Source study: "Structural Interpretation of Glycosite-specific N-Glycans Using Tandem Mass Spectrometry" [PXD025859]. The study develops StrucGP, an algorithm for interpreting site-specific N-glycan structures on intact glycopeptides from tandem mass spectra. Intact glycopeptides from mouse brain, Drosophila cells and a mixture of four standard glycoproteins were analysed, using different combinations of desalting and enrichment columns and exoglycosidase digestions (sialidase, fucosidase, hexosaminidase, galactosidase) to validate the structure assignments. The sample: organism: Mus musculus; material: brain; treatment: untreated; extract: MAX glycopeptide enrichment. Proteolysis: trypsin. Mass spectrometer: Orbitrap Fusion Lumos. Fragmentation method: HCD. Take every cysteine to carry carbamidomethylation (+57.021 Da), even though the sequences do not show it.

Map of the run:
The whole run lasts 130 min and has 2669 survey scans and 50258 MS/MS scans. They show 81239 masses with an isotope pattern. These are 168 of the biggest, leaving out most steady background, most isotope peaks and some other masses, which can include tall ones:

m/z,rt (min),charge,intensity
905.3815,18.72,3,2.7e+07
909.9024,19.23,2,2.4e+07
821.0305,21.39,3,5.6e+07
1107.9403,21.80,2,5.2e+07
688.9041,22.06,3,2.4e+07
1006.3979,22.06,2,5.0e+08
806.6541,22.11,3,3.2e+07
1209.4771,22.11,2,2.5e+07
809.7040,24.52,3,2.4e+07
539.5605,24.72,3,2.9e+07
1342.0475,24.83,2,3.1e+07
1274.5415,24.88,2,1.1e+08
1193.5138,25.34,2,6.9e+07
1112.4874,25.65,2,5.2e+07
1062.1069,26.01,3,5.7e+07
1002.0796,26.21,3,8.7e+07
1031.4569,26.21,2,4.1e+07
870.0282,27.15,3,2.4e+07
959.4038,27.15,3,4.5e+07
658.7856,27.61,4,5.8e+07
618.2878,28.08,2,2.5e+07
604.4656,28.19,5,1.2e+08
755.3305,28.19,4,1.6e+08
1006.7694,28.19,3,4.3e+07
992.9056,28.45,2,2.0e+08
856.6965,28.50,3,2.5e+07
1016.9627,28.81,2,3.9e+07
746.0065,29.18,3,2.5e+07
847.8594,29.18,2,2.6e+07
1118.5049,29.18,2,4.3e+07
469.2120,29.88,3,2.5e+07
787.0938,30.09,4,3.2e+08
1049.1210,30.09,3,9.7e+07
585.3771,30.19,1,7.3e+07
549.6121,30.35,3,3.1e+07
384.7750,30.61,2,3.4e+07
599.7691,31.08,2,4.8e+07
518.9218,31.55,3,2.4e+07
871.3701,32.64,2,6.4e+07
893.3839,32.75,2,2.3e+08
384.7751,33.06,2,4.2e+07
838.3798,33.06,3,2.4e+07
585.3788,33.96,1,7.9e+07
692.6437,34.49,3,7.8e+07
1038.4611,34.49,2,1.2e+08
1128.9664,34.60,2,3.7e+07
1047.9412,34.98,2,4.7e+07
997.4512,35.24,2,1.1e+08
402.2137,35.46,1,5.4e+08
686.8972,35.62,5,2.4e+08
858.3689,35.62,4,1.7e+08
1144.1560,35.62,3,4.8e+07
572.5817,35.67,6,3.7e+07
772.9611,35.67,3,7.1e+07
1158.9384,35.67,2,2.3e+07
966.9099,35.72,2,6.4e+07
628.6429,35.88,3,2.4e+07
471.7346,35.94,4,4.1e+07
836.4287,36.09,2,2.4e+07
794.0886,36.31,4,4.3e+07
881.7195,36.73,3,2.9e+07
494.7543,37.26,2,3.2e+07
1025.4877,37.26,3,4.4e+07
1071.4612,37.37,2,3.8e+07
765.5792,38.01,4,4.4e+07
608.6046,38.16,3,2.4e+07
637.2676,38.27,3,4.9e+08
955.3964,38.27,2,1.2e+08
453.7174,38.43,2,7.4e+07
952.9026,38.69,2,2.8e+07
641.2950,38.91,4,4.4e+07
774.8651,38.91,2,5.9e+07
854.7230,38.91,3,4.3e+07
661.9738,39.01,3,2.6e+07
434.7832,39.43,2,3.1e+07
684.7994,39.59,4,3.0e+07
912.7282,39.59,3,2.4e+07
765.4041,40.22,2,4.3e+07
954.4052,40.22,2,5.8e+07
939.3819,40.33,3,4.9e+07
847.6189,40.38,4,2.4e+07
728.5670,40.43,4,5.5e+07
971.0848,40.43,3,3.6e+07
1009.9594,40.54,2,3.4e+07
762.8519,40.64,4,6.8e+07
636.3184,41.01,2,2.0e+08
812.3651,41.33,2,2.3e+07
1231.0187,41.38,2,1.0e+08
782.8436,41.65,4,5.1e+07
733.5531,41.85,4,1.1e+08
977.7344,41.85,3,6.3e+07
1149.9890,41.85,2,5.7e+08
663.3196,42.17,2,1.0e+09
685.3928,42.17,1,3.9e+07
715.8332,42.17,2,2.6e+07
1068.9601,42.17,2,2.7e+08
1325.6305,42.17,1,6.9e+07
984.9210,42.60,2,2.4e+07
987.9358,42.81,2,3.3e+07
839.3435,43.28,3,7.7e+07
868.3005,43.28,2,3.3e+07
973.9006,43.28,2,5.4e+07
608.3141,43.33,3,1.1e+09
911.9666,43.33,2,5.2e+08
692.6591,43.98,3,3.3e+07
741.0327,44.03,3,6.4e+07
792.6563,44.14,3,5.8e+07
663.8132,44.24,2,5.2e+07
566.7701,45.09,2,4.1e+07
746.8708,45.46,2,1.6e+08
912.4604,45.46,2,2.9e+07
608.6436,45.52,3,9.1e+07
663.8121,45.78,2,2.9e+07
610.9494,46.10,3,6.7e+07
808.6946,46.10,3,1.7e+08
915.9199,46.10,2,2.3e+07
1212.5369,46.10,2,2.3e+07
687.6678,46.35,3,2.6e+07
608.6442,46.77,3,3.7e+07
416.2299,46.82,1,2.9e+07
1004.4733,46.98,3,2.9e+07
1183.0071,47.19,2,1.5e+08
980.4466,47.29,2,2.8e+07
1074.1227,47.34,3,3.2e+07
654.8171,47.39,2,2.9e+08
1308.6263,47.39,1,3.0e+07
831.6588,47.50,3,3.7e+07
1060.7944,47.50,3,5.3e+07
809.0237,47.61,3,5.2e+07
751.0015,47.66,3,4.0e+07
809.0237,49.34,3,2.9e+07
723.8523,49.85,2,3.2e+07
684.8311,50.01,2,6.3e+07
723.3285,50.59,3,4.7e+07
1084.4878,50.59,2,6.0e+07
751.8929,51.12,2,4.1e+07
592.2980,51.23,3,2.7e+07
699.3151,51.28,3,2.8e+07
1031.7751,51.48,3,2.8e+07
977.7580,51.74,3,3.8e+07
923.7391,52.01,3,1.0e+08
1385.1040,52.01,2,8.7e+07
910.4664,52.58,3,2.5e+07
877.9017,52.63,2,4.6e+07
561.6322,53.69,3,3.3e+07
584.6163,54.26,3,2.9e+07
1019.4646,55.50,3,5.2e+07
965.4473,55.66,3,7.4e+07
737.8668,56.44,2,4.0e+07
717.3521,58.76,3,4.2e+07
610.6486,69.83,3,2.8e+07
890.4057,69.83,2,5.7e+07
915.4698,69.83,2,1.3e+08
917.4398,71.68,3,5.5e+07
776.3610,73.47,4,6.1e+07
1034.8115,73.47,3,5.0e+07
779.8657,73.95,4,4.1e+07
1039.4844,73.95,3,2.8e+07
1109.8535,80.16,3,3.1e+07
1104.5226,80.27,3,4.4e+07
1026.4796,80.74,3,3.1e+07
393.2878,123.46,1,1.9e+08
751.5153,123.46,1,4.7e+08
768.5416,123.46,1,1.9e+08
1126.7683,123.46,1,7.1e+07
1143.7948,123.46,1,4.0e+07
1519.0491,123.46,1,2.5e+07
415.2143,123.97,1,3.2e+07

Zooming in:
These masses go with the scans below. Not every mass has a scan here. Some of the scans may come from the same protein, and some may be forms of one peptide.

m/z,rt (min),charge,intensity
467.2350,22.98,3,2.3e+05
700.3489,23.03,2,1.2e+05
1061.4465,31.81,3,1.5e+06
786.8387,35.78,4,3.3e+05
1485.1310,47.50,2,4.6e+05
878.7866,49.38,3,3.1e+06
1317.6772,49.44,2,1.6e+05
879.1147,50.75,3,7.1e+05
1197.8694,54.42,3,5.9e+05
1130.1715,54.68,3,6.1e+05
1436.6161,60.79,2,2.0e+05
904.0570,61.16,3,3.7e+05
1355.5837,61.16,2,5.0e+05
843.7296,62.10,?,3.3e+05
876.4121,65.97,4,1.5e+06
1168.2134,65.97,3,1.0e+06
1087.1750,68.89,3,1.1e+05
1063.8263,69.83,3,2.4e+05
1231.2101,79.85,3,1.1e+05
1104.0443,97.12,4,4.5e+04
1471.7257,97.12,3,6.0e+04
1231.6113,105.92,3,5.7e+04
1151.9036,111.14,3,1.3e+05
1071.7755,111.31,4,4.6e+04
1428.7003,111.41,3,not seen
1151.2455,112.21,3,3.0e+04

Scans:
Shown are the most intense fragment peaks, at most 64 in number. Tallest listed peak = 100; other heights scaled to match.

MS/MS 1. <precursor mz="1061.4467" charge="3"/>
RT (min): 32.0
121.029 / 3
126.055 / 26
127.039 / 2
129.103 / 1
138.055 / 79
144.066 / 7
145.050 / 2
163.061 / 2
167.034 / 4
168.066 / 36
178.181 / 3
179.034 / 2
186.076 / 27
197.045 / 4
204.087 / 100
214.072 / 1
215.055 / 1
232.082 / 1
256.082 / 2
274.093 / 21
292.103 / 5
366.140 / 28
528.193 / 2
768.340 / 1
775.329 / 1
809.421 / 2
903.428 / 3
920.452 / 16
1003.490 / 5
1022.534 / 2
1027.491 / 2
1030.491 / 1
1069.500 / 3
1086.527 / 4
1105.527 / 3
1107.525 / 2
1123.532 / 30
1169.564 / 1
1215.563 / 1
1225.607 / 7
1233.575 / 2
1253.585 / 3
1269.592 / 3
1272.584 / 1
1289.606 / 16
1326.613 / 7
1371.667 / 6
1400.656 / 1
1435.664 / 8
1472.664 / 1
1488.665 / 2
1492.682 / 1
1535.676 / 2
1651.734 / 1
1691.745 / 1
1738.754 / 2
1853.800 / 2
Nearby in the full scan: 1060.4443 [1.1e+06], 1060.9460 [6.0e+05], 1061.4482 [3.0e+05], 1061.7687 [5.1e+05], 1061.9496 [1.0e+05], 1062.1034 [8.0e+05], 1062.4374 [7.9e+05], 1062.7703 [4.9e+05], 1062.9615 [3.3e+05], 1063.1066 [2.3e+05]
Best candidate: no confident match

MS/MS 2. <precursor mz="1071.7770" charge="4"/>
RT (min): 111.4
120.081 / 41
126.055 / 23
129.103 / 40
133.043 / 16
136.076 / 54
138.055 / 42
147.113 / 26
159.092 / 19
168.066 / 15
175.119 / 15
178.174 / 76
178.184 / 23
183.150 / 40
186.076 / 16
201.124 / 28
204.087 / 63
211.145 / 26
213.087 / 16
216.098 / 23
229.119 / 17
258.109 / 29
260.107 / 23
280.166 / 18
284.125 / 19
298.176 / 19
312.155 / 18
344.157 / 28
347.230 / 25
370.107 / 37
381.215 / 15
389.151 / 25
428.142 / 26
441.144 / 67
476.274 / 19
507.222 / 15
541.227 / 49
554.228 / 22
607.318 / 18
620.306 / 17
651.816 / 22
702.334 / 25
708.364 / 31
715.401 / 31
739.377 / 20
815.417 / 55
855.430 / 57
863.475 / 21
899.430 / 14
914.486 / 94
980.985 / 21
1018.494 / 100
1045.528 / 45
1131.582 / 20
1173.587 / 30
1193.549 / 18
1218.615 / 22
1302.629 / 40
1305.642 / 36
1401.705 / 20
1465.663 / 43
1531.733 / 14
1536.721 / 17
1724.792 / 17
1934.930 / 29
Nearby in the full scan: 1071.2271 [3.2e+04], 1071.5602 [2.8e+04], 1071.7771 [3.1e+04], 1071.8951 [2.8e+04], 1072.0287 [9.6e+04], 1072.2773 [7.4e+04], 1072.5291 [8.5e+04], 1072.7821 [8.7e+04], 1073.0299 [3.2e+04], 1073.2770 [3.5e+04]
Best candidate: KVEETDIVMQEVETVSQQYLPLSTACSSIYFTMESLK
Certainty: 0.99
Fragment assignments:
147.11  y(1)
347.23  y(3)
476.27  y(4)
607.32  y(5)
708.36  y(6)
855.43  y(7)
1018.49  y(8)
1131.58  y(9)
1218.62  y(10)
1305.64  y(11)
1465.66  y(12)
1536.72  y(13)
1724.79  y(15)
1934.93  y(17)
702.33  b(6)
815.42  b(7)
914.49  b(8)
1045.53  b(9)
1173.59  b(10)
1302.63  b(11)
651.82  b(11)^2
1401.71  b(12)
129.10  y(1)-H2O
211.15  b(2)-NH3
201.12  internal-TV
216.10  internal-SQ
229.12  internal-VE
258.11  internal-QE
260.11  internal-MQ
280.17  internal-PLS-H2O
298.18  internal-PLS
344.16  internal-SQQ
389.15  internal-MQE
507.22  internal-SQQY
120.08  imm F
133.04  imm C(cam)
136.08  imm Y

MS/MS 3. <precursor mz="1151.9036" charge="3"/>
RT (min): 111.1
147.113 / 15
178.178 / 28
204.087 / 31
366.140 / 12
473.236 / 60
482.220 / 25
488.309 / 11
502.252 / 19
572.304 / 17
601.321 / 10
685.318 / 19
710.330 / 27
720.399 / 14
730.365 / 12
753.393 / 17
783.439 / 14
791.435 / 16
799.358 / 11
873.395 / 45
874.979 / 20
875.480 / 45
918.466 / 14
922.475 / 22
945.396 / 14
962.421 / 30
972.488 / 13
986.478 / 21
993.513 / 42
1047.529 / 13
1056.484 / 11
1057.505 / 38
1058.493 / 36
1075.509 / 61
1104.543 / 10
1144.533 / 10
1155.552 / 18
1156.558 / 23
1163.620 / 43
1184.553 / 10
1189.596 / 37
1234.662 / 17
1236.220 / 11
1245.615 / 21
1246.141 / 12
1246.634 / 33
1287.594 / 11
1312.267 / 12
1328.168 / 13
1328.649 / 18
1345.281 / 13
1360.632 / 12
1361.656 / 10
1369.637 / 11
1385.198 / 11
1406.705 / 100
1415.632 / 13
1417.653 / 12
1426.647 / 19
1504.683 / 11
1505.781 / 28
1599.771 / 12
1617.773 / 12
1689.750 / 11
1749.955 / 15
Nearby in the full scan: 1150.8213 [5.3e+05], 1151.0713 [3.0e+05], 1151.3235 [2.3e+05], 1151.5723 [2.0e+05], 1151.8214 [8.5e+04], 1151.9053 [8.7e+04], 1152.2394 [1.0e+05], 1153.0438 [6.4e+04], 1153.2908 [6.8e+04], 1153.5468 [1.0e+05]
Best candidate: EAANADINYIGLDGSIGCLVN(deam)GAGLAMATMDIIK selected as M+1
Certainty: 0.90
Fragment assignments:
147.11  y(1)
488.31  y(4)
720.40  y(6)
791.44  y(7)
922.48  y(8)
993.51  y(9)
1163.62  y(11)
1234.66  y(12)
1406.71  y(14)
1505.78  y(15)
753.39  y(15)^2
918.47  y(18)^2
1104.54  y(22)^2
1189.60  y(24)^2
1246.14  y(25)^2
685.32  b(7)
799.36  b(8)
962.42  b(9)
1075.51  b(10)
1245.62  b(12)
1360.63  b(13)
1417.65  b(14)
1504.68  b(15)
1617.77  b(16)
945.40  b(9)-NH3
1057.51  b(10)-H2O
1599.77  b(16)-H2O
1246.63  y(25)^2+i

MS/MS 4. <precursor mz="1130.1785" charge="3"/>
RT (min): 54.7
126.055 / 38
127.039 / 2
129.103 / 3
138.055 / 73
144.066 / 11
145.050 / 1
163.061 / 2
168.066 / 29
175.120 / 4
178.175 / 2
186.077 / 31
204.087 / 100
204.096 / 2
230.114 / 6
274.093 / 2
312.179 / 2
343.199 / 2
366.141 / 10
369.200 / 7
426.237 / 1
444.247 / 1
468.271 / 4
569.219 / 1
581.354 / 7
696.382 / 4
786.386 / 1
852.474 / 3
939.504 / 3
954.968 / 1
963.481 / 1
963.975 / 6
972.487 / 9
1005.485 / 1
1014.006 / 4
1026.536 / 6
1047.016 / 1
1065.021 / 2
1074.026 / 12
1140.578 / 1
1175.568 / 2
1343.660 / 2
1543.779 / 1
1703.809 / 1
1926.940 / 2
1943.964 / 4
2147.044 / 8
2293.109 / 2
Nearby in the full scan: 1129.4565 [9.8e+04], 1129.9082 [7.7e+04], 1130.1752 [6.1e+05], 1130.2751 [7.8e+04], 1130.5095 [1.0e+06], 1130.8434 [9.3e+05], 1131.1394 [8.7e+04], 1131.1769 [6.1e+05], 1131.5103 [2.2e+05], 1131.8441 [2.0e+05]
Best candidate: TQLTCSLNSSGVDIVGHR carrying about 1445 Da of N-glycan of unsettled composition
Certainty: 0.90
Fragment assignments:
175.12  y(1)
312.18  y(2)
369.20  y(3)
468.27  y(4)
581.35  y(5)
696.38  y(6)
852.47  y(8)
939.50  y(9)
1026.54  y(10)
1140.58  y(11)
230.11  b(2)
343.20  b(3)
444.25  b(4)
426.24  b(4)-H2O
786.39  b(7)-H2O
138.06  HexNAc fragment oxonium
144.07  HexNAc fragment oxonium
168.07  HexNAc-2H2O oxonium
186.08  HexNAc-H2O oxonium
204.09  HexNAc oxonium
366.14  HexHexNAc oxonium
972.49  Y0^2
1074.03  Y1^2
1175.57  Y2^2
1943.96  Y0
2147.04  Y1
2293.11  Y1+Fuc

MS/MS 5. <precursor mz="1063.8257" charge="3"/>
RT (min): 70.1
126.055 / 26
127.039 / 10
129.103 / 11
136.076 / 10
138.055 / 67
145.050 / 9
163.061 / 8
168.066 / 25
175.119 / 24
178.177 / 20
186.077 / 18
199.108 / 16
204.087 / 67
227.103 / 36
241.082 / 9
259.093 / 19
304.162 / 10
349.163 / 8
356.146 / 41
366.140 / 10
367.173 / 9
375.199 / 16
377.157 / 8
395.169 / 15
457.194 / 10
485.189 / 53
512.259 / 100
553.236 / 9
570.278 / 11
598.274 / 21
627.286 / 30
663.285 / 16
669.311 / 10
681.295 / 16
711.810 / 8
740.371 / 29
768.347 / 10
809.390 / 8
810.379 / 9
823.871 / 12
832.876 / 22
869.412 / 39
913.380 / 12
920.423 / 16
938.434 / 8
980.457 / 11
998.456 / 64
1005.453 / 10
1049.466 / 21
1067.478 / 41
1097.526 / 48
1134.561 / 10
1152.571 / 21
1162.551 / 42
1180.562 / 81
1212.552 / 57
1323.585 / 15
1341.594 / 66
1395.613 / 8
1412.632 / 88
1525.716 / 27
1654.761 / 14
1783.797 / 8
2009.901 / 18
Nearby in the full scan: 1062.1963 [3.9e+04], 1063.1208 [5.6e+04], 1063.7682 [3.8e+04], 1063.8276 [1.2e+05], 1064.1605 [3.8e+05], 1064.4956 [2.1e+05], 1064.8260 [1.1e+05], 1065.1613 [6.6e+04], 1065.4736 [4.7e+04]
Best candidate: EAGHGTQKEEIPEEELAEDVEEIDHAER
Certainty: 0.99
Fragment assignments:
175.12  y(1)
304.16  y(2)
375.20  y(3)
512.26  y(4)
627.29  y(5)
740.37  y(6)
869.41  y(7)
998.46  y(8)
1097.53  y(9)
1212.55  y(10)
1341.59  y(11)
1412.63  y(12)
1525.72  y(13)
1654.76  y(14)
1783.80  y(15)
2009.90  y(17)
1005.45  y(17)^2
395.17  b(4)
553.24  b(6)
681.30  b(7)
809.39  b(8)
938.43  b(9)
1067.48  b(10)
1180.56  b(11)
768.35  b(14)^2
832.88  b(15)^2
1323.59  y(11)-H2O
1395.61  y(12)-NH3
377.16  b(4)-H2O
663.29  b(7)-H2O
920.42  b(9)-H2O
1049.47  b(10)-H2O
1162.55  b(11)-H2O
823.87  b(15)-H2O^2
367.17  a(4)
1152.57  a(11)
199.11  internal-PE-CO
227.10  internal-PE
241.08  internal-EE-H2O
259.09  internal-EE
356.15  internal-PEE
485.19  internal-PEEE
598.27  internal-PEEEL
669.31  internal-PEEELA

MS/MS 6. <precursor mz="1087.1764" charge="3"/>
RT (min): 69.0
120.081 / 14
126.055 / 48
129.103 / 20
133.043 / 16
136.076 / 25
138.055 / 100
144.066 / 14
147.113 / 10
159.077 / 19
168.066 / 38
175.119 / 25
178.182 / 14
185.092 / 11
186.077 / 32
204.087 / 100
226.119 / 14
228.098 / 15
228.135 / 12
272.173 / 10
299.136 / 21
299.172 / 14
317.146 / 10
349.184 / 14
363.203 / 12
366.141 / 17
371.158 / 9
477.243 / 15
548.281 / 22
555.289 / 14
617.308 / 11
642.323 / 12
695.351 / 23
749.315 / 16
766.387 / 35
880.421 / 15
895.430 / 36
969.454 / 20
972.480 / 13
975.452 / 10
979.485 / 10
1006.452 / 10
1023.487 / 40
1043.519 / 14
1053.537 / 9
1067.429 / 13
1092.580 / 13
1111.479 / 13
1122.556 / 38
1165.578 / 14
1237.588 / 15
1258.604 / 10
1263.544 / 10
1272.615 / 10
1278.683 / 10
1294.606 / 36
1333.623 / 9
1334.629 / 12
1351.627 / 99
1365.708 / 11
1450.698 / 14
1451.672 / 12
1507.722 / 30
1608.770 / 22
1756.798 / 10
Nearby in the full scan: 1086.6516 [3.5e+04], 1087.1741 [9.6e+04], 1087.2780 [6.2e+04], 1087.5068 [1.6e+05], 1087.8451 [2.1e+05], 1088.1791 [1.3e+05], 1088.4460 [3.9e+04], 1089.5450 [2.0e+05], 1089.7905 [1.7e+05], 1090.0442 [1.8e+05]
Best candidate: SASACPTPTHTPQDSLTGVGGDVQEAFAQSSR
Certainty: 0.99
Fragment assignments:
175.12  y(1)
349.18  y(3)
477.24  y(4)
548.28  y(5)
695.35  y(6)
766.39  y(7)
895.43  y(8)
1023.49  y(9)
1122.56  y(10)
1237.59  y(11)
1294.61  y(12)
1351.63  y(13)
1450.70  y(14)
1507.72  y(15)
1608.77  y(16)
159.08  b(2)
317.15  b(4)
1111.48  b(11)
1333.62  y(13)-H2O
1334.63  y(26)-H2O^2
228.10  b(3)-H2O
299.14  b(4)-H2O
226.12  internal-PQ
228.14  internal-VQ
120.08  imm F
133.04  imm C(cam)

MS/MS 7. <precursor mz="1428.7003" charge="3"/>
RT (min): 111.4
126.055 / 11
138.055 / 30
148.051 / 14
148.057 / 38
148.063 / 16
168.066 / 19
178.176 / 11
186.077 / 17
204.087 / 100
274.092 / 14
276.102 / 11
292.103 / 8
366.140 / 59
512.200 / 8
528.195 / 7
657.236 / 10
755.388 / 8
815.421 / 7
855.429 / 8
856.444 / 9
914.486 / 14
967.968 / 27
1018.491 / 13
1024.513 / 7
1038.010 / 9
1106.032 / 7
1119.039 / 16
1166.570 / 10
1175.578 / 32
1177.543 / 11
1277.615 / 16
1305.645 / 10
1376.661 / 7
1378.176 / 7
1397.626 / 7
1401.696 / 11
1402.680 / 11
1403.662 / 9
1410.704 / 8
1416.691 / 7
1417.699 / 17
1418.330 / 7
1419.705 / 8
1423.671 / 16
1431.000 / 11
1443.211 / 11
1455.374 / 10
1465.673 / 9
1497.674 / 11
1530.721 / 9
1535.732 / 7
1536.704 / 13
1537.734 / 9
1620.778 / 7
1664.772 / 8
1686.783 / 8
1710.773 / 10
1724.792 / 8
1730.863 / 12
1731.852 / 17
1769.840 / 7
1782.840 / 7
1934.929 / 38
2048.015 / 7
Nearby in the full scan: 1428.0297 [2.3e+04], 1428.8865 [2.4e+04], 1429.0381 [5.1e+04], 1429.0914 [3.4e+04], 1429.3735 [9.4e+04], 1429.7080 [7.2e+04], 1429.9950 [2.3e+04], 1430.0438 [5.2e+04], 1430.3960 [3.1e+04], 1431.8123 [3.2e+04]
The same neutral mass as scan 2, in a different charge state and at about the same time. Shared peaks include that scan's b(12), y(7), y(8), y(11), y(12), y(13), y(15) and y(17).
Best candidate: KVEETDIVMQEVETVSQQYLPLSTACSSIYFTMESLK
Certainty: 0.90
Fragment assignments:
855.43  y(7)
1018.49  y(8)
1305.65  y(11)
1465.67  y(12)
1536.70  y(13)
1724.79  y(15)
1934.93  y(17)
967.97  y(17)^2
2048.02  y(18)
1024.51  y(18)^2
1106.03  y(19)^2
1277.62  y(22)^2
815.42  b(7)
914.49  b(8)
1401.70  b(12)
1730.86  b(15)
1119.04  b(19)^2
1175.58  b(20)^2
1166.57  b(20)-H2O^2
1731.85  b(15)+i

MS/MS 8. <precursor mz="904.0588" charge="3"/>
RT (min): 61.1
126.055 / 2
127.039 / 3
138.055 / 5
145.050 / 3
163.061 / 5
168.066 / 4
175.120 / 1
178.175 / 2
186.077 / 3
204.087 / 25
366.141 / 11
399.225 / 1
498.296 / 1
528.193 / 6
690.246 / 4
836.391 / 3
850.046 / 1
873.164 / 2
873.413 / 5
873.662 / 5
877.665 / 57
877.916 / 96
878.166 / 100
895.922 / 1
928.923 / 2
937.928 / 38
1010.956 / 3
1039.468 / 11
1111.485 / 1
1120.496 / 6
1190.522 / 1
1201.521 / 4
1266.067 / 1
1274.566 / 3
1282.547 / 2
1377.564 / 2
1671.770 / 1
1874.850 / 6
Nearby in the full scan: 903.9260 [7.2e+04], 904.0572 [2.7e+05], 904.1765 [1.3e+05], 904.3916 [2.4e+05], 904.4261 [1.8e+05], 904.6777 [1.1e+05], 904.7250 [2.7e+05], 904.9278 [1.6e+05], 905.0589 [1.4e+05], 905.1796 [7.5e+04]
Best candidate: ELGVVMYNCSCLAR with an N-glycan of about 1038 Da, composition not settled
Certainty: 0.90
Fragment assignments:
175.12  y(1)
399.23  b(4)
498.30  b(5)
138.06  HexNAc fragment oxonium
168.07  HexNAc-2H2O oxonium
186.08  HexNAc-H2O oxonium
204.09  HexNAc oxonium
366.14  HexHexNAc oxonium
528.19  Hex2HexNAc oxonium
836.39  Y0^2
937.93  Y1^2
1010.96  Y1+Fuc^2
1039.47  Y2^2
1120.50  Y3^2
1201.52  Y4^2
1282.55  Y5^2
1671.77  Y0
1874.85  Y1

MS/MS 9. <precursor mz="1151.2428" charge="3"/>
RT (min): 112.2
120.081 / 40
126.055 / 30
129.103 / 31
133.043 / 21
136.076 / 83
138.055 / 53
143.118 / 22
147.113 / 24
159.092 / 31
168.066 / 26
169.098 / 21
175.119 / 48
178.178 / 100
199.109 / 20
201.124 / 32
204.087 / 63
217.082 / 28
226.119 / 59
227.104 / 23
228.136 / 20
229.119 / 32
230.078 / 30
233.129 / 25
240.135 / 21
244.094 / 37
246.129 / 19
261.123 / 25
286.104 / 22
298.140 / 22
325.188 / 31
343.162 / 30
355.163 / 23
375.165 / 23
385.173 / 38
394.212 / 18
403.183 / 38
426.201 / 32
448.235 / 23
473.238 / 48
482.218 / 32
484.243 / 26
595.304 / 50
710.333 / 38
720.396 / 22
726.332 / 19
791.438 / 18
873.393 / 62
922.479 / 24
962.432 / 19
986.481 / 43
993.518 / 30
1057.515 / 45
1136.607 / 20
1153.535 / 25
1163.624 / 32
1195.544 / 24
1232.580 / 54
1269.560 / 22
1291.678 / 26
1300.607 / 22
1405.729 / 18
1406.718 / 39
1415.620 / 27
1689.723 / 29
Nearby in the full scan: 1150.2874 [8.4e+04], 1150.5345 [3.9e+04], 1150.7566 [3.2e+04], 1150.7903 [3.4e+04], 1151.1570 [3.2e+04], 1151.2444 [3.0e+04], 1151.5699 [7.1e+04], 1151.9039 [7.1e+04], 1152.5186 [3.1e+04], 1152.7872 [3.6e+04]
Best candidate: EAANADINYIGLDGSIGCLVNGAGLAMATMDIIK
Certainty: 0.90
Fragment assignments:
147.11  y(1)
720.40  y(6)
791.44  y(7)
922.48  y(8)
993.52  y(9)
1163.62  y(11)
1291.68  y(13)
1405.73  y(14)
962.43  b(9)
129.10  y(1)-H2O
1057.52  b(10)-H2O
133.04  imm C(cam)
136.08  imm Y

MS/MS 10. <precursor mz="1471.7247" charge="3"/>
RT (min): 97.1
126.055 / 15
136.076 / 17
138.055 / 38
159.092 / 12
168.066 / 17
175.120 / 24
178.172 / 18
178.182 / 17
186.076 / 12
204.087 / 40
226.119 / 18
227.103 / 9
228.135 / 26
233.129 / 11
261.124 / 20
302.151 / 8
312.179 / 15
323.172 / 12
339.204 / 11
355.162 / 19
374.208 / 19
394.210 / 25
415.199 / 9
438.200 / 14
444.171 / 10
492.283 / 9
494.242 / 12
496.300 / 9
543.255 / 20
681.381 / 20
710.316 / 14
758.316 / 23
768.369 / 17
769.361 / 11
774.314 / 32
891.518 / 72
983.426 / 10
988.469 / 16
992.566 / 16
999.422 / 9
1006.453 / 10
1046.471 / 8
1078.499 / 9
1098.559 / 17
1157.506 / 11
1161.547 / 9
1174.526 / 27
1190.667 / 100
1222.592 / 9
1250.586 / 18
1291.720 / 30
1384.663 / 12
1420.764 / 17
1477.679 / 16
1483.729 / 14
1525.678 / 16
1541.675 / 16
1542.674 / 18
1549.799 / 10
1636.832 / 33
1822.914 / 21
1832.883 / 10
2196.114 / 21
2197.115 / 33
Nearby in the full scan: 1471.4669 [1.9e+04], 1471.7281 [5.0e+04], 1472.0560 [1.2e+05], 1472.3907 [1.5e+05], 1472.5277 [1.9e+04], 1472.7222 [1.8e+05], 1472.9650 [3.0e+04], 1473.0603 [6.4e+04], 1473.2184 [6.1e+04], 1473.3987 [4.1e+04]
Best candidate: VQADEQFGIWLDSSSPEQTVPYLWSEETPTTPIGQAIHR
Certainty: 0.90
Fragment assignments:
175.12  y(1)
312.18  y(2)
496.30  y(4)
681.38  y(6)
891.52  y(8)
992.57  y(9)
1190.67  y(11)
1291.72  y(12)
1420.76  y(13)
1549.80  y(14)
1636.83  y(15)
1822.91  y(16)
2196.11  y(19)
1098.56  y(19)^2
228.14  b(2)
988.47  b(9)
1384.66  b(12)-H2O
227.10  internal-PE
233.13  internal-PY-CO
261.12  internal-PY
355.16  internal-PEQ
374.21  internal-PYL
415.20  internal-WLD
444.17  internal-QADE
136.08  imm Y
159.09  imm W
2197.12  y(19)+i

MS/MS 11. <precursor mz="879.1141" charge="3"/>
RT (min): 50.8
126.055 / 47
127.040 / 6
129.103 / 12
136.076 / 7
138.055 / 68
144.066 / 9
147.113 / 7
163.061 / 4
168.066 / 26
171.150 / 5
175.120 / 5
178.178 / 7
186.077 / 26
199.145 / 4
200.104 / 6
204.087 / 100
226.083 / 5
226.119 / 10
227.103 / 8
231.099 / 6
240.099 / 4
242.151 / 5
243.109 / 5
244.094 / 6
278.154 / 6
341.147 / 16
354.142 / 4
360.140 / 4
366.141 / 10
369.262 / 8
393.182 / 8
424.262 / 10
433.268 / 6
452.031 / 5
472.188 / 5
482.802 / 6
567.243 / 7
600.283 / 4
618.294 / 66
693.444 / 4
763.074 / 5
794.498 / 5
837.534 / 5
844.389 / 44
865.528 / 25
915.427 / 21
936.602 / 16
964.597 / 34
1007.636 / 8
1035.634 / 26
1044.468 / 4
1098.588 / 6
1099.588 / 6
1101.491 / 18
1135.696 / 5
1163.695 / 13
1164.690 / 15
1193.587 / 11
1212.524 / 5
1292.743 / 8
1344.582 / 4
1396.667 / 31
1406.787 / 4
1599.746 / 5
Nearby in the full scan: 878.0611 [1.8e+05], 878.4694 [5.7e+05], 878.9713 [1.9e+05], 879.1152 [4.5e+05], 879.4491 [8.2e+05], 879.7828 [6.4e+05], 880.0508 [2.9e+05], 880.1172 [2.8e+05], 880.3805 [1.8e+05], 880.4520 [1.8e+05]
Best candidate: VLRPQVTAVAQQN(deam)QGEAPEPQDMK
Certainty: 0.40
Runners-up: VLRPQVTAVAQQ(deam)NQGEAPEPQDMK (prob. 0.35); VLRPQVTAVAQ(deam)QNQGEAPEPQDMK (prob. 0.10); VLRPQVTAVAQQNQ(deam)GEAPEPQDMK (prob. 0.05)
The fragments leave the site open.
Fragment assignments (best match):
147.11  y(1)
278.15  y(2)
393.18  y(3)
618.29  y(5)
844.39  y(7)
915.43  y(8)
1044.47  y(9)
1101.49  y(10)
1344.58  y(12)
369.26  b(3)
693.44  b(6)
794.50  b(7)
865.53  b(8)
433.27  b(8)^2
964.60  b(9)
482.80  b(9)^2
1035.63  b(10)
1163.70  b(11)
1406.79  b(13)
129.10  y(1)-H2O
600.28  y(5)-H2O
1212.52  y(11)-NH3
424.26  b(8)-H2O^2
837.53  a(8)
936.60  a(9)
1007.64  a(10)
1135.70  a(11)
242.15  internal-AVA
341.15  internal-PQD
472.19  internal-PQDM
567.24  internal-PEPQD
1164.69  b(11)+i

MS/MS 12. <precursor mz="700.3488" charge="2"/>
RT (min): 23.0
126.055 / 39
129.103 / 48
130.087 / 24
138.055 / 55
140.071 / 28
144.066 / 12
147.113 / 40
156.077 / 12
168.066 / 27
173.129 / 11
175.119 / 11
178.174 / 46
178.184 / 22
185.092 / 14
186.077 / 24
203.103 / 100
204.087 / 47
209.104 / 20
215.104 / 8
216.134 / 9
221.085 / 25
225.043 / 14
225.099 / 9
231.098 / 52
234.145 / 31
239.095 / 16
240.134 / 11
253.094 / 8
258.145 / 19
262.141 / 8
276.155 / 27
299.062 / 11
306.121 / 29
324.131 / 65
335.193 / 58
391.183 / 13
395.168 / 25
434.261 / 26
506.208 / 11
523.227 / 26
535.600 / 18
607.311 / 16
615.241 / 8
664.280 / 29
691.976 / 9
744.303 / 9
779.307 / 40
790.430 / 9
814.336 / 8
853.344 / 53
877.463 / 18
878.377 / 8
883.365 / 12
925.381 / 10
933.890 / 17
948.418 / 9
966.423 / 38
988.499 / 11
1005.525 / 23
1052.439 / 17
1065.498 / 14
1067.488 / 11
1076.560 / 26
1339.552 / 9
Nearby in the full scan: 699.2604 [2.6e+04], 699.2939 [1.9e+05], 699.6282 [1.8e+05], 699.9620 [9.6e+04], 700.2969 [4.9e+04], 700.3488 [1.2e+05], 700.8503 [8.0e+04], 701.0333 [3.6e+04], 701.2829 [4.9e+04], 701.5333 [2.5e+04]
Best candidate: ADHAQSNEIVTSK
Certainty: 0.99
Fragment assignments:
147.11  y(1)
234.15  y(2)
335.19  y(3)
434.26  y(4)
790.43  y(7)
877.46  y(8)
1005.53  y(9)
1076.56  y(10)
607.31  y(11)^2
324.13  b(3)
395.17  b(4)
523.23  b(5)
853.34  b(8)
966.42  b(9)
1065.50  b(10)
129.10  y(1)-H2O
130.09  y(1)-NH3
216.13  y(2)-H2O
988.50  y(9)-NH3
306.12  b(3)-H2O
948.42  b(9)-H2O

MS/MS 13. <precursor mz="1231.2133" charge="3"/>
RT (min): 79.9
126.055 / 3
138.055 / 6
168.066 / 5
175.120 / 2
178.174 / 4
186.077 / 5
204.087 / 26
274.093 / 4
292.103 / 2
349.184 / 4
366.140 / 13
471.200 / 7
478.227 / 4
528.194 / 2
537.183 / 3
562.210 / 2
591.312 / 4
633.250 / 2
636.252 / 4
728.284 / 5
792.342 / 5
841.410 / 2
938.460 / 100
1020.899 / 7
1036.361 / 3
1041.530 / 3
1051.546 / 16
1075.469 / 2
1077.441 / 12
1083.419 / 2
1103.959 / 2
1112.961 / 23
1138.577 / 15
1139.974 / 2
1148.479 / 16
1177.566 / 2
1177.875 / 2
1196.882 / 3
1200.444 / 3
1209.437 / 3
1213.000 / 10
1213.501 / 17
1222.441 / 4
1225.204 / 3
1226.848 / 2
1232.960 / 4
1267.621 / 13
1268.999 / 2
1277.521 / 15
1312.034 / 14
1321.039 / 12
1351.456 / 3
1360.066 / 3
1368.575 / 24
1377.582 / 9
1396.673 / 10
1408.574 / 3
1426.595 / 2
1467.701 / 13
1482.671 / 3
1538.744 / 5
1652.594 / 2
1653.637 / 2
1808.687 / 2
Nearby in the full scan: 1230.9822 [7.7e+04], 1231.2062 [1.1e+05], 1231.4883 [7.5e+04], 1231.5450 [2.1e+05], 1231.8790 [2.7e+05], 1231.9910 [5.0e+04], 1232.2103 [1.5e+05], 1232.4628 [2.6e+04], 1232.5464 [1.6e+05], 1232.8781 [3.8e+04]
Best candidate: HDAFPCPEEQGQQEEEELAAEESLPSYLESSR
Certainty: 0.99
Fragment assignments:
175.12  y(1)
349.18  y(3)
478.23  y(4)
591.31  y(5)
841.41  y(7)
938.46  y(8)
1051.55  y(9)
1138.58  y(10)
1267.62  y(11)
1396.67  y(12)
1467.70  y(13)
1538.74  y(14)
1482.67  y(26)^2
471.20  b(4)
728.28  b(6)
1083.42  b(9)
1020.90  b(17)^2
1077.44  b(18)^2
1112.96  b(19)^2
1148.48  b(20)^2
1213.00  b(21)^2
1277.52  b(22)^2
1321.04  b(23)^2
1377.58  b(24)^2
1103.96  b(19)-H2O^2
1139.97  b(20)-NH3^2
1269.00  b(22)-NH3^2
1312.03  b(23)-H2O^2
1368.58  b(24)-H2O^2
1225.20  precursor-H2O^3
1213.50  b(21)^2+i

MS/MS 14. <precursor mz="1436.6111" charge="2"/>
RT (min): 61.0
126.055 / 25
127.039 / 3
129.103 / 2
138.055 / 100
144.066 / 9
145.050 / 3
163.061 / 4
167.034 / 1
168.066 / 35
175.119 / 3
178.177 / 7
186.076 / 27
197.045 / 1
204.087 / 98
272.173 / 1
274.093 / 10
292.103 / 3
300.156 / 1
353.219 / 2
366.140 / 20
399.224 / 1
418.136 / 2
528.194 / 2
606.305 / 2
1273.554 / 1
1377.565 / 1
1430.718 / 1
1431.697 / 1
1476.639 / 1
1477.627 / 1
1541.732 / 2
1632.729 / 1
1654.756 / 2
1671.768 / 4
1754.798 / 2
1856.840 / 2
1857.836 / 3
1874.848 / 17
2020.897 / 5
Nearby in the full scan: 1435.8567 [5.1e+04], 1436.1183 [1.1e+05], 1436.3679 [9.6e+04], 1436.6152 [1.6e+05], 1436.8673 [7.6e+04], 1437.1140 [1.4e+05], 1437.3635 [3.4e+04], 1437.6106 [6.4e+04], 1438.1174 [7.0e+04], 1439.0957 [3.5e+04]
Best candidate: ELGVVMYNCSCLAR plus an N-glycan near 1200 Da; its composition is open
Certainty: 0.90
Fragment assignments:
175.12  y(1)
606.31  y(5)
1273.55  y(10)
300.16  b(3)
399.22  b(4)
138.06  HexNAc fragment oxonium
144.07  HexNAc fragment oxonium
168.07  HexNAc-2H2O oxonium
186.08  HexNAc-H2O oxonium
204.09  HexNAc oxonium
366.14  HexHexNAc oxonium
528.19  Hex2HexNAc oxonium
1671.77  Y0
1874.85  Y1
2020.90  Y1+Fuc

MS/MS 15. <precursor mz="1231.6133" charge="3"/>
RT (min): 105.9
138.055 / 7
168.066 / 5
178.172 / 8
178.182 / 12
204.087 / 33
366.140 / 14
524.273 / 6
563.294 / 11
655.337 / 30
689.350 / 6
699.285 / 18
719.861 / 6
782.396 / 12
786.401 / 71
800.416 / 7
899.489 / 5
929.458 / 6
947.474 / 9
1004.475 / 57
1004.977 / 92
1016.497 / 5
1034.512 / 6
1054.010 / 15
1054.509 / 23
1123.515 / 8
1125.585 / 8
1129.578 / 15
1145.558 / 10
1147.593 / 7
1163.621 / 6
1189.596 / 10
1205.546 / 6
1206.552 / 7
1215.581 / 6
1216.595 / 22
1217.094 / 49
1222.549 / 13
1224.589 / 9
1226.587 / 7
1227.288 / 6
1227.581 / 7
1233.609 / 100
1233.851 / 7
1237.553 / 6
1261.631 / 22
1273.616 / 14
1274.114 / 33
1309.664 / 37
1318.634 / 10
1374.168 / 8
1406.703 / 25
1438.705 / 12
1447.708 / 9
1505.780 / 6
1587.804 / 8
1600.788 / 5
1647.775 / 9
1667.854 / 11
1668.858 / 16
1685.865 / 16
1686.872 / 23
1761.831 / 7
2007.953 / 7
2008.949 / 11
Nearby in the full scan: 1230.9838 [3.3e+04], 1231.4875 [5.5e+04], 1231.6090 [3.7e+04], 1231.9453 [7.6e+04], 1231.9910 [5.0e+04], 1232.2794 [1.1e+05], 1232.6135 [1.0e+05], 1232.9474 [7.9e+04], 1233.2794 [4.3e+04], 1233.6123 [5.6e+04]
Best candidate: EIDLESIFSLNPDLVPDEDIEPSPELPPPSSSSK
Certainty: 0.90
Fragment assignments:
689.35  y(7)
786.40  y(8)
899.49  y(9)
1125.59  y(11)
563.29  y(11)^2
1309.66  y(13)
655.34  y(13)^2
1438.71  y(14)
719.86  y(14)^2
2007.95  y(19)
1004.48  y(19)^2
1054.01  y(20)^2
1216.60  y(23)^2
1273.62  y(24)^2
800.42  b(7)
947.47  b(8)
1034.51  b(9)
1147.59  b(10)
1261.63  b(11)
1685.87  b(15)
782.40  b(7)-H2O
929.46  b(8)-H2O
1016.50  b(9)-H2O
1129.58  b(10)-H2O
1667.85  b(15)-H2O
1668.86  b(15)-NH3
524.27  internal-PSPEL
699.29  internal-PDEDIE
1004.98  y(19)^2+i
1054.51  y(20)^2+i
1217.09  y(23)^2+i
1274.11  y(24)^2+i
1686.87  b(15)+i
2008.95  y(19)+i

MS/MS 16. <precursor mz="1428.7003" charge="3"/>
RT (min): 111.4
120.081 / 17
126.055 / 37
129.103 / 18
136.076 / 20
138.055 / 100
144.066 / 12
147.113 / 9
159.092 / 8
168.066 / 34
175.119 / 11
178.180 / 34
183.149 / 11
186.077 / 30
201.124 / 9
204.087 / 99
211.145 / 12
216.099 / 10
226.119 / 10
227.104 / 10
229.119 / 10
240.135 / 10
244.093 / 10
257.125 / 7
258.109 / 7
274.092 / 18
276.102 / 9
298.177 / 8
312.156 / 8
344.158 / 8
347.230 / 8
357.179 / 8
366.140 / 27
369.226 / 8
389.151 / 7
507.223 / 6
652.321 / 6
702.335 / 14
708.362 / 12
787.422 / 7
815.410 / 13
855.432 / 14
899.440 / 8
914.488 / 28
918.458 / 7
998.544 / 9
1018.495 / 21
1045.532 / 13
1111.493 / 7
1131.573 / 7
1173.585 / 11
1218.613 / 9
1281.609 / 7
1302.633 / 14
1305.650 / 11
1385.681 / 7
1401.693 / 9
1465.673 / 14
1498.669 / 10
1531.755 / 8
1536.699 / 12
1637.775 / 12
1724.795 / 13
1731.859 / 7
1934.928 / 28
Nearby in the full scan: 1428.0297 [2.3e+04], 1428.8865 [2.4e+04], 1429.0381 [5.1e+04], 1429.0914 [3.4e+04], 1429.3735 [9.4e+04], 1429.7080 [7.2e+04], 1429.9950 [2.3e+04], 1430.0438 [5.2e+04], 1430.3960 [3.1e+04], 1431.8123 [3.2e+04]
Same precursor as scan 7 and at about the same time. The peaks in common include scan 7's b(12), y(7), y(8), y(11), y(12), y(13), y(15) and y(17).
Best candidate: KVEETDIVMQEVETVSQQYLPLSTACSSIYFTMESLK
Certainty: 0.99
Fragment assignments:
147.11  y(1)
347.23  y(3)
708.36  y(6)
855.43  y(7)
1018.50  y(8)
1131.57  y(9)
1218.61  y(10)
1305.65  y(11)
1465.67  y(12)
1536.70  y(13)
1637.78  y(14)
1724.80  y(15)
1934.93  y(17)
702.34  b(6)
815.41  b(7)
914.49  b(8)
1045.53  b(9)
1173.59  b(10)
1302.63  b(11)
1401.69  b(12)
129.10  y(1)-H2O
211.15  b(2)-NH3
787.42  a(7)
298.18  internal-PLS
344.16  internal-SQQ
357.18  internal-QEV
389.15  internal-MQE
507.22  internal-SQQY
120.08  imm F
136.08  imm Y

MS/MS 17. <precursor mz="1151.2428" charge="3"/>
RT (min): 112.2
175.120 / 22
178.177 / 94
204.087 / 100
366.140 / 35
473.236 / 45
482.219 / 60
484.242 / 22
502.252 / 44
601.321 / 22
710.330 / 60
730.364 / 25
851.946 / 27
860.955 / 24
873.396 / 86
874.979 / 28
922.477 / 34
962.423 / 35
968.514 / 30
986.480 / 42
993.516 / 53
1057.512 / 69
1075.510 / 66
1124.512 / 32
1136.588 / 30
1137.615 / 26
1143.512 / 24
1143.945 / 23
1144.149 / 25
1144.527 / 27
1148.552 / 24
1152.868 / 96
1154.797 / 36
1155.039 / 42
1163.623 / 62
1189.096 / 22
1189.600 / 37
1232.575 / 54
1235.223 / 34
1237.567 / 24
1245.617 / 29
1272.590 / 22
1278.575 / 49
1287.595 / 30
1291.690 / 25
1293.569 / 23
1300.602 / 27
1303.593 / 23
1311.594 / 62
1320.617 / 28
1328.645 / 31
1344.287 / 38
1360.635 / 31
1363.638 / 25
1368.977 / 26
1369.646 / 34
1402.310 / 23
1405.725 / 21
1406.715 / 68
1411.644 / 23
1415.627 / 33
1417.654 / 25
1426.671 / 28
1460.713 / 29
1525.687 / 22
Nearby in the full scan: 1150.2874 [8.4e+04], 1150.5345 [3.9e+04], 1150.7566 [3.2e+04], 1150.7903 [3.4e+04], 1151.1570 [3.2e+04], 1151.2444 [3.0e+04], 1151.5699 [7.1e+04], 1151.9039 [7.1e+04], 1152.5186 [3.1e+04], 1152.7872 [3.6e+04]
The same precursor as scan 9 and at about the same time. Recurring here: scan 9's b(9), y(8), y(9), y(11), y(13) and y(14).
Best candidate: EAANADINYIGLDGSIGCLVNGAGLAMATMDIIK
Certainty: 0.90
Fragment assignments:
922.48  y(8)
993.52  y(9)
1163.62  y(11)
1291.69  y(13)
1405.73  y(14)
1189.10  y(24)^2
962.42  b(9)
1075.51  b(10)
1245.62  b(12)
1360.64  b(13)
1417.65  b(14)
1189.60  y(24)^2+i

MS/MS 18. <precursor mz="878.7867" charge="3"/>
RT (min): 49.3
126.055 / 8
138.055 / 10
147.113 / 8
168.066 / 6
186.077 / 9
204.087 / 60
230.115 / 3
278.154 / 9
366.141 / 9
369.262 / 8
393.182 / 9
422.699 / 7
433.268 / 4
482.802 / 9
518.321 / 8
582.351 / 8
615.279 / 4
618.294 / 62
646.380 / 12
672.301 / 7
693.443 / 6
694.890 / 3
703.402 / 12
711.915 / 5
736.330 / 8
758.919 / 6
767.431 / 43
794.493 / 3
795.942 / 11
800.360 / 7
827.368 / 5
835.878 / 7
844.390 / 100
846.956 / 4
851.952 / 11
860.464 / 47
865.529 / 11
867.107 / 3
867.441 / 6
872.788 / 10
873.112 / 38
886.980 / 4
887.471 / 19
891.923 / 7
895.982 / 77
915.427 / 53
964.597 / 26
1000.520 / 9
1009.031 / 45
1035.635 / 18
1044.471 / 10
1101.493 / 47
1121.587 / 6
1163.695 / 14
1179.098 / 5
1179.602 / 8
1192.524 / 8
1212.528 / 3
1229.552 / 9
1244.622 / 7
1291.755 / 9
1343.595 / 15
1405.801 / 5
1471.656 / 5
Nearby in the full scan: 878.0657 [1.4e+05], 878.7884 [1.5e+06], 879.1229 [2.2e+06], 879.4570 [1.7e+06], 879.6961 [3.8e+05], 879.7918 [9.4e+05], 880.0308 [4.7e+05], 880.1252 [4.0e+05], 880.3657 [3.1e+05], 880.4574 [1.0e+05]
Best candidate: VLRPQVTAVAQQNQGEAPEPQDMK
Certainty: 0.99
Fragment assignments:
147.11  y(1)
278.15  y(2)
393.18  y(3)
618.29  y(5)
844.39  y(7)
422.70  y(7)^2
915.43  y(8)
1044.47  y(9)
1101.49  y(10)
1229.55  y(11)
615.28  y(11)^2
1343.60  y(12)
672.30  y(12)^2
1471.66  y(13)
736.33  y(13)^2
800.36  y(14)^2
835.88  y(15)^2
369.26  b(3)
693.44  b(6)
794.49  b(7)
865.53  b(8)
433.27  b(8)^2
964.60  b(9)
482.80  b(9)^2
1035.64  b(10)
518.32  b(10)^2
1163.70  b(11)
582.35  b(11)^2
1291.76  b(12)
646.38  b(12)^2
1405.80  b(13)
703.40  b(13)^2
767.43  b(14)^2
795.94  b(15)^2
860.46  b(16)^2
895.98  b(17)^2
1009.03  b(19)^2
1121.59  b(21)^2
1179.10  b(22)^2
1244.62  b(23)^2
827.37  y(7)-NH3
1212.53  y(11)-NH3
694.89  b(13)-NH3^2
758.92  b(14)-NH3^2
851.95  b(16)-NH3^2
886.98  b(17)-H2O^2
887.47  b(17)-NH3^2
1000.52  b(19)-NH3^2
872.79  precursor-H2O^3
873.11  precursor-NH3^3
1179.60  b(22)^2+i

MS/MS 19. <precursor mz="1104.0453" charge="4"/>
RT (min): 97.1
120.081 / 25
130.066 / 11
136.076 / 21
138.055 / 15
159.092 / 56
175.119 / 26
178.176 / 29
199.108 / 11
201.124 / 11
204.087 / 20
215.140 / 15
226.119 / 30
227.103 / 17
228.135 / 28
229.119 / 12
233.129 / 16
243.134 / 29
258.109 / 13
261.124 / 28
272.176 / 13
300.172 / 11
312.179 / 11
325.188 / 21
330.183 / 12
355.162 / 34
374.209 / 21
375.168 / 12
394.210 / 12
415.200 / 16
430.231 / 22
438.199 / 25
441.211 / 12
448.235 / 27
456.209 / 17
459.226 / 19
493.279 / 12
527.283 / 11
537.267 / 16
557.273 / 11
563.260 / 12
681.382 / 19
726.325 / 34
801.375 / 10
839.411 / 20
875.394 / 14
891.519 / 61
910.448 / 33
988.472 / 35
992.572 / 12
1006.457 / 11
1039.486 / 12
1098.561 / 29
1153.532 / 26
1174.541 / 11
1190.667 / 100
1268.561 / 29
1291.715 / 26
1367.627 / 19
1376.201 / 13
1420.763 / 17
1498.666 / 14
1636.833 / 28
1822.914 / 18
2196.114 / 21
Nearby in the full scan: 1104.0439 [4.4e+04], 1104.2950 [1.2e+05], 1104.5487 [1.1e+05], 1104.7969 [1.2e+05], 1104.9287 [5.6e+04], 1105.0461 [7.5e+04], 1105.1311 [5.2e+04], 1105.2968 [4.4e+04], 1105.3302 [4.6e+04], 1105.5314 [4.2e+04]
The same neutral mass as scan 10, in a different charge state and at about the same time. Shared peaks include scan 10's y(9), y(11), y(12), y(13), y(15), y(16), y(19) and y(19)^2.
Best candidate: VQADEQFGIWLDSSSPEQTVPYLWSEETPTTPIGQAIHR
Certainty: 0.90
Fragment assignments:
175.12  y(1)
312.18  y(2)
681.38  y(6)
891.52  y(8)
992.57  y(9)
1190.67  y(11)
1291.72  y(12)
1420.76  y(13)
1636.83  y(15)
1822.91  y(16)
2196.11  y(19)
1098.56  y(19)^2
228.14  b(2)
875.39  b(8)
988.47  b(9)
199.11  internal-TP
201.12  internal-TV
227.10  internal-PE
229.12  internal-LD
233.13  internal-PY-CO
258.11  internal-EQ
261.12  internal-PY
272.18  internal-IW-CO
300.17  internal-IW
355.16  internal-PEQ
374.21  internal-PYL
415.20  internal-WLD
456.21  internal-PEQT
120.08  imm F
136.08  imm Y
159.09  imm W

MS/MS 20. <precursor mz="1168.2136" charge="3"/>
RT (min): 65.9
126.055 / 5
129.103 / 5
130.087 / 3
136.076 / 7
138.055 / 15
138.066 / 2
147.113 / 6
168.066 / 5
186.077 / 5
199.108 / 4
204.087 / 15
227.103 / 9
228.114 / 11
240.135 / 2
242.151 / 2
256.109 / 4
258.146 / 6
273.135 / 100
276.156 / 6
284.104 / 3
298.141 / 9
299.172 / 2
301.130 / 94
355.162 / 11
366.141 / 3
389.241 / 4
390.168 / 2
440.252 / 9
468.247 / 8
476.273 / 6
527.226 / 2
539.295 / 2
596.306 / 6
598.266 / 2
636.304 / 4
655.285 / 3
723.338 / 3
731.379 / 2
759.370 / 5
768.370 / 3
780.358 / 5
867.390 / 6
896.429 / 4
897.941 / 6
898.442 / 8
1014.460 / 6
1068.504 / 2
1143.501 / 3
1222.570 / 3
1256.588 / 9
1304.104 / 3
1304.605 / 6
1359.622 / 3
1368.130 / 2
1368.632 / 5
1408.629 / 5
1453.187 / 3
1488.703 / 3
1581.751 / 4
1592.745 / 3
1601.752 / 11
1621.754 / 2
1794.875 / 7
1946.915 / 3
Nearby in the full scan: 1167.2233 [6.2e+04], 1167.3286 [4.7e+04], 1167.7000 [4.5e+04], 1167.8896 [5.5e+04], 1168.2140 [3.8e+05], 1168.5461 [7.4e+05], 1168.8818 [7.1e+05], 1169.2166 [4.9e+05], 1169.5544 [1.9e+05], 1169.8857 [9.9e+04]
Best candidate: HYPEAGIQYSSTTTGDGRPLDIEFSGSCSLEK
Certainty: 0.99
Fragment assignments:
147.11  y(1)
276.16  y(2)
389.24  y(3)
476.27  y(4)
636.30  y(5)
723.34  y(6)
780.36  y(7)
867.39  y(8)
1014.46  y(9)
1143.50  y(10)
1256.59  y(11)
1581.75  y(14)
1794.88  y(16)
897.94  y(16)^2
1222.57  y(23)^2
1304.10  y(24)^2
1368.13  y(25)^2
1453.19  y(27)^2
1488.70  y(28)^2
1601.75  y(30)^2
301.13  b(2)
527.23  b(4)
598.27  b(5)
655.29  b(6)
768.37  b(7)
896.43  b(8)
129.10  y(1)-H2O
130.09  y(1)-NH3
258.15  y(2)-H2O
1359.62  y(25)-NH3^2
1592.75  y(30)-H2O^2
273.14  a(2)
199.11  internal-PE-CO
227.10  internal-PE
242.15  internal-IQ
298.14  internal-PEA
299.17  internal-GIQ
355.16  internal-PEAG
390.17  internal-YPE
468.25  internal-PEAGI
596.31  internal-PEAGIQ
136.08  imm Y
898.44  y(16)^2+i
1304.61  y(24)^2+i
1368.63  y(25)^2+i

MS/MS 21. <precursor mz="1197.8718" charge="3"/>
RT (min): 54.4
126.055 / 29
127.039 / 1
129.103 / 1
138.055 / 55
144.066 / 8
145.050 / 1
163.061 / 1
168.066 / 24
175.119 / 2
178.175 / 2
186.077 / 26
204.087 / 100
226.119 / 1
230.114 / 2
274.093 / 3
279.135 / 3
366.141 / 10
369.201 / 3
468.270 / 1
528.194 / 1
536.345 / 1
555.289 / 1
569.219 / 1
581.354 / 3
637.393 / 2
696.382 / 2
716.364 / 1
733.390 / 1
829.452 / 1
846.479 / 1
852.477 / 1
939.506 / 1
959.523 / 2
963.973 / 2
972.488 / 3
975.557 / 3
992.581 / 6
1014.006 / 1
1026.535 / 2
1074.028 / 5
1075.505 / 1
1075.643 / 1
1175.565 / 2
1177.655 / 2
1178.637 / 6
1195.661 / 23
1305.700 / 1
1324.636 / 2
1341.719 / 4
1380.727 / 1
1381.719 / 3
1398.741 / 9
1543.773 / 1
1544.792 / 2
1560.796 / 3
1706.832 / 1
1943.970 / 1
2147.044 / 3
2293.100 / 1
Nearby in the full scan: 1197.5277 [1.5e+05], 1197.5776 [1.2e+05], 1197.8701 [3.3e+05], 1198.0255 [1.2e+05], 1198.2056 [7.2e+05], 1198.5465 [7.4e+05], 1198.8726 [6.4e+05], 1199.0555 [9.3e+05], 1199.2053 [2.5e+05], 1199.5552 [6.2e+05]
Best candidate: TQLTCSLNSSGVDIVGHR plus an N-glycan near 1648 Da; its composition is open
Certainty: 0.90
Fragment assignments:
175.12  y(1)
369.20  y(3)
468.27  y(4)
581.35  y(5)
696.38  y(6)
852.48  y(8)
939.51  y(9)
1026.54  y(10)
230.11  b(2)
138.06  HexNAc fragment oxonium
144.07  HexNAc fragment oxonium
168.07  HexNAc-2H2O oxonium
186.08  HexNAc-H2O oxonium
204.09  HexNAc oxonium
366.14  HexHexNAc oxonium
528.19  Hex2HexNAc oxonium
972.49  Y0^2
1074.03  Y1^2
1175.57  Y2^2
1943.97  Y0
2147.04  Y1
2293.10  Y1+Fuc

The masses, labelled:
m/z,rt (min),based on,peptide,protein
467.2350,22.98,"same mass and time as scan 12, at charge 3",ADHAQSNEIVTSK,Ank3
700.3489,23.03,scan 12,ADHAQSNEIVTSK,Ank3
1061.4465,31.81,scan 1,no label,-
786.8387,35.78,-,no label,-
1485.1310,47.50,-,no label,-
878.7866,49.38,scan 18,VLRPQVTAVAQQNQGEAPEPQDMK,Dync1h1
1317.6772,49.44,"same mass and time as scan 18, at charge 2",VLRPQVTAVAQQNQGEAPEPQDMK,Dync1h1
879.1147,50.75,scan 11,VLRPQVTAVAQQN(deam)QGEAPEPQDMK (site uncertain),Dync1h1
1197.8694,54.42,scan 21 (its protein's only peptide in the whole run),"TQLTCSLNSSGVDIVGHR, glycosylated (about 1648 Da of glycan, composition uncertain)",Bsg (rests on one peptide)
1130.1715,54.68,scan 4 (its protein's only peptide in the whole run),TQLTCSLNSSGVDIVGHR carrying about 1445 Da of N-glycan of unsettled composition,Bsg (rests on one peptide)
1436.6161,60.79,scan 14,ELGVVMYNCSCLAR plus an N-glycan near 1200 Da; its composition is open,Pld3
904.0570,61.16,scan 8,ELGVVMYNCSCLAR carrying about 1038 Da of N-glycan of unsettled composition,Pld3
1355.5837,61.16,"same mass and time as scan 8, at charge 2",ELGVVMYNCSCLAR plus an N-glycan near 1038 Da; its composition is open,Pld3
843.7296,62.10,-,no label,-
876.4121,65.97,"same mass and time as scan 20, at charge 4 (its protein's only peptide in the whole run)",HYPEAGIQYSSTTTGDGRPLDIEFSGSCSLEK,Ndufa10 (rests on one peptide)
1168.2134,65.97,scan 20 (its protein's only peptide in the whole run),HYPEAGIQYSSTTTGDGRPLDIEFSGSCSLEK,Ndufa10 (rests on one peptide)
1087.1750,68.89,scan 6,SASACPTPTHTPQDSLTGVGGDVQEAFAQSSR,Dtna
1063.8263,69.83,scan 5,EAGHGTQKEEIPEEELAEDVEEIDHAER,Atp2b1
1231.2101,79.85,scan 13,HDAFPCPEEQGQQEEEELAAEESLPSYLESSR,Ank3
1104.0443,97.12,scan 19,VQADEQFGIWLDSSSPEQTVPYLWSEETPTTPIGQAIHR,Dync1h1
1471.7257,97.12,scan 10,VQADEQFGIWLDSSSPEQTVPYLWSEETPTTPIGQAIHR,Dync1h1
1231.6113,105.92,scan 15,EIDLESIFSLNPDLVPDEDIEPSPELPPPSSSSK,Kif2a
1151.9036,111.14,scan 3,EAANADINYIGLDGSIGCLVN(deam)GAGLAMATMDIIK selected as M+1,Sucla2
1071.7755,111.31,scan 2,KVEETDIVMQEVETVSQQYLPLSTACSSIYFTMESLK,Dync1h1
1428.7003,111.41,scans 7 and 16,KVEETDIVMQEVETVSQQYLPLSTACSSIYFTMESLK,Dync1h1
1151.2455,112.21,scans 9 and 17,EAANADINYIGLDGSIGCLVNGAGLAMATMDIIK,Sucla2

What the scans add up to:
- Scans 2, 7, 10, 11, 16, 18 and 19: 3 peptides of Cytoplasmic dynein 1 heavy chain 1 (Dync1h1, Q9JHU4). These scans cover residues 481-504, 3781-3817 and 3949-3987 of its 4644 residues.
- Scans 12 and 13: 2 peptides of 480-kDa ankyrinG (Ank3, W6PPR4). These scans cover residues 2370-2401 and 2780-2792 of its 4332 residues.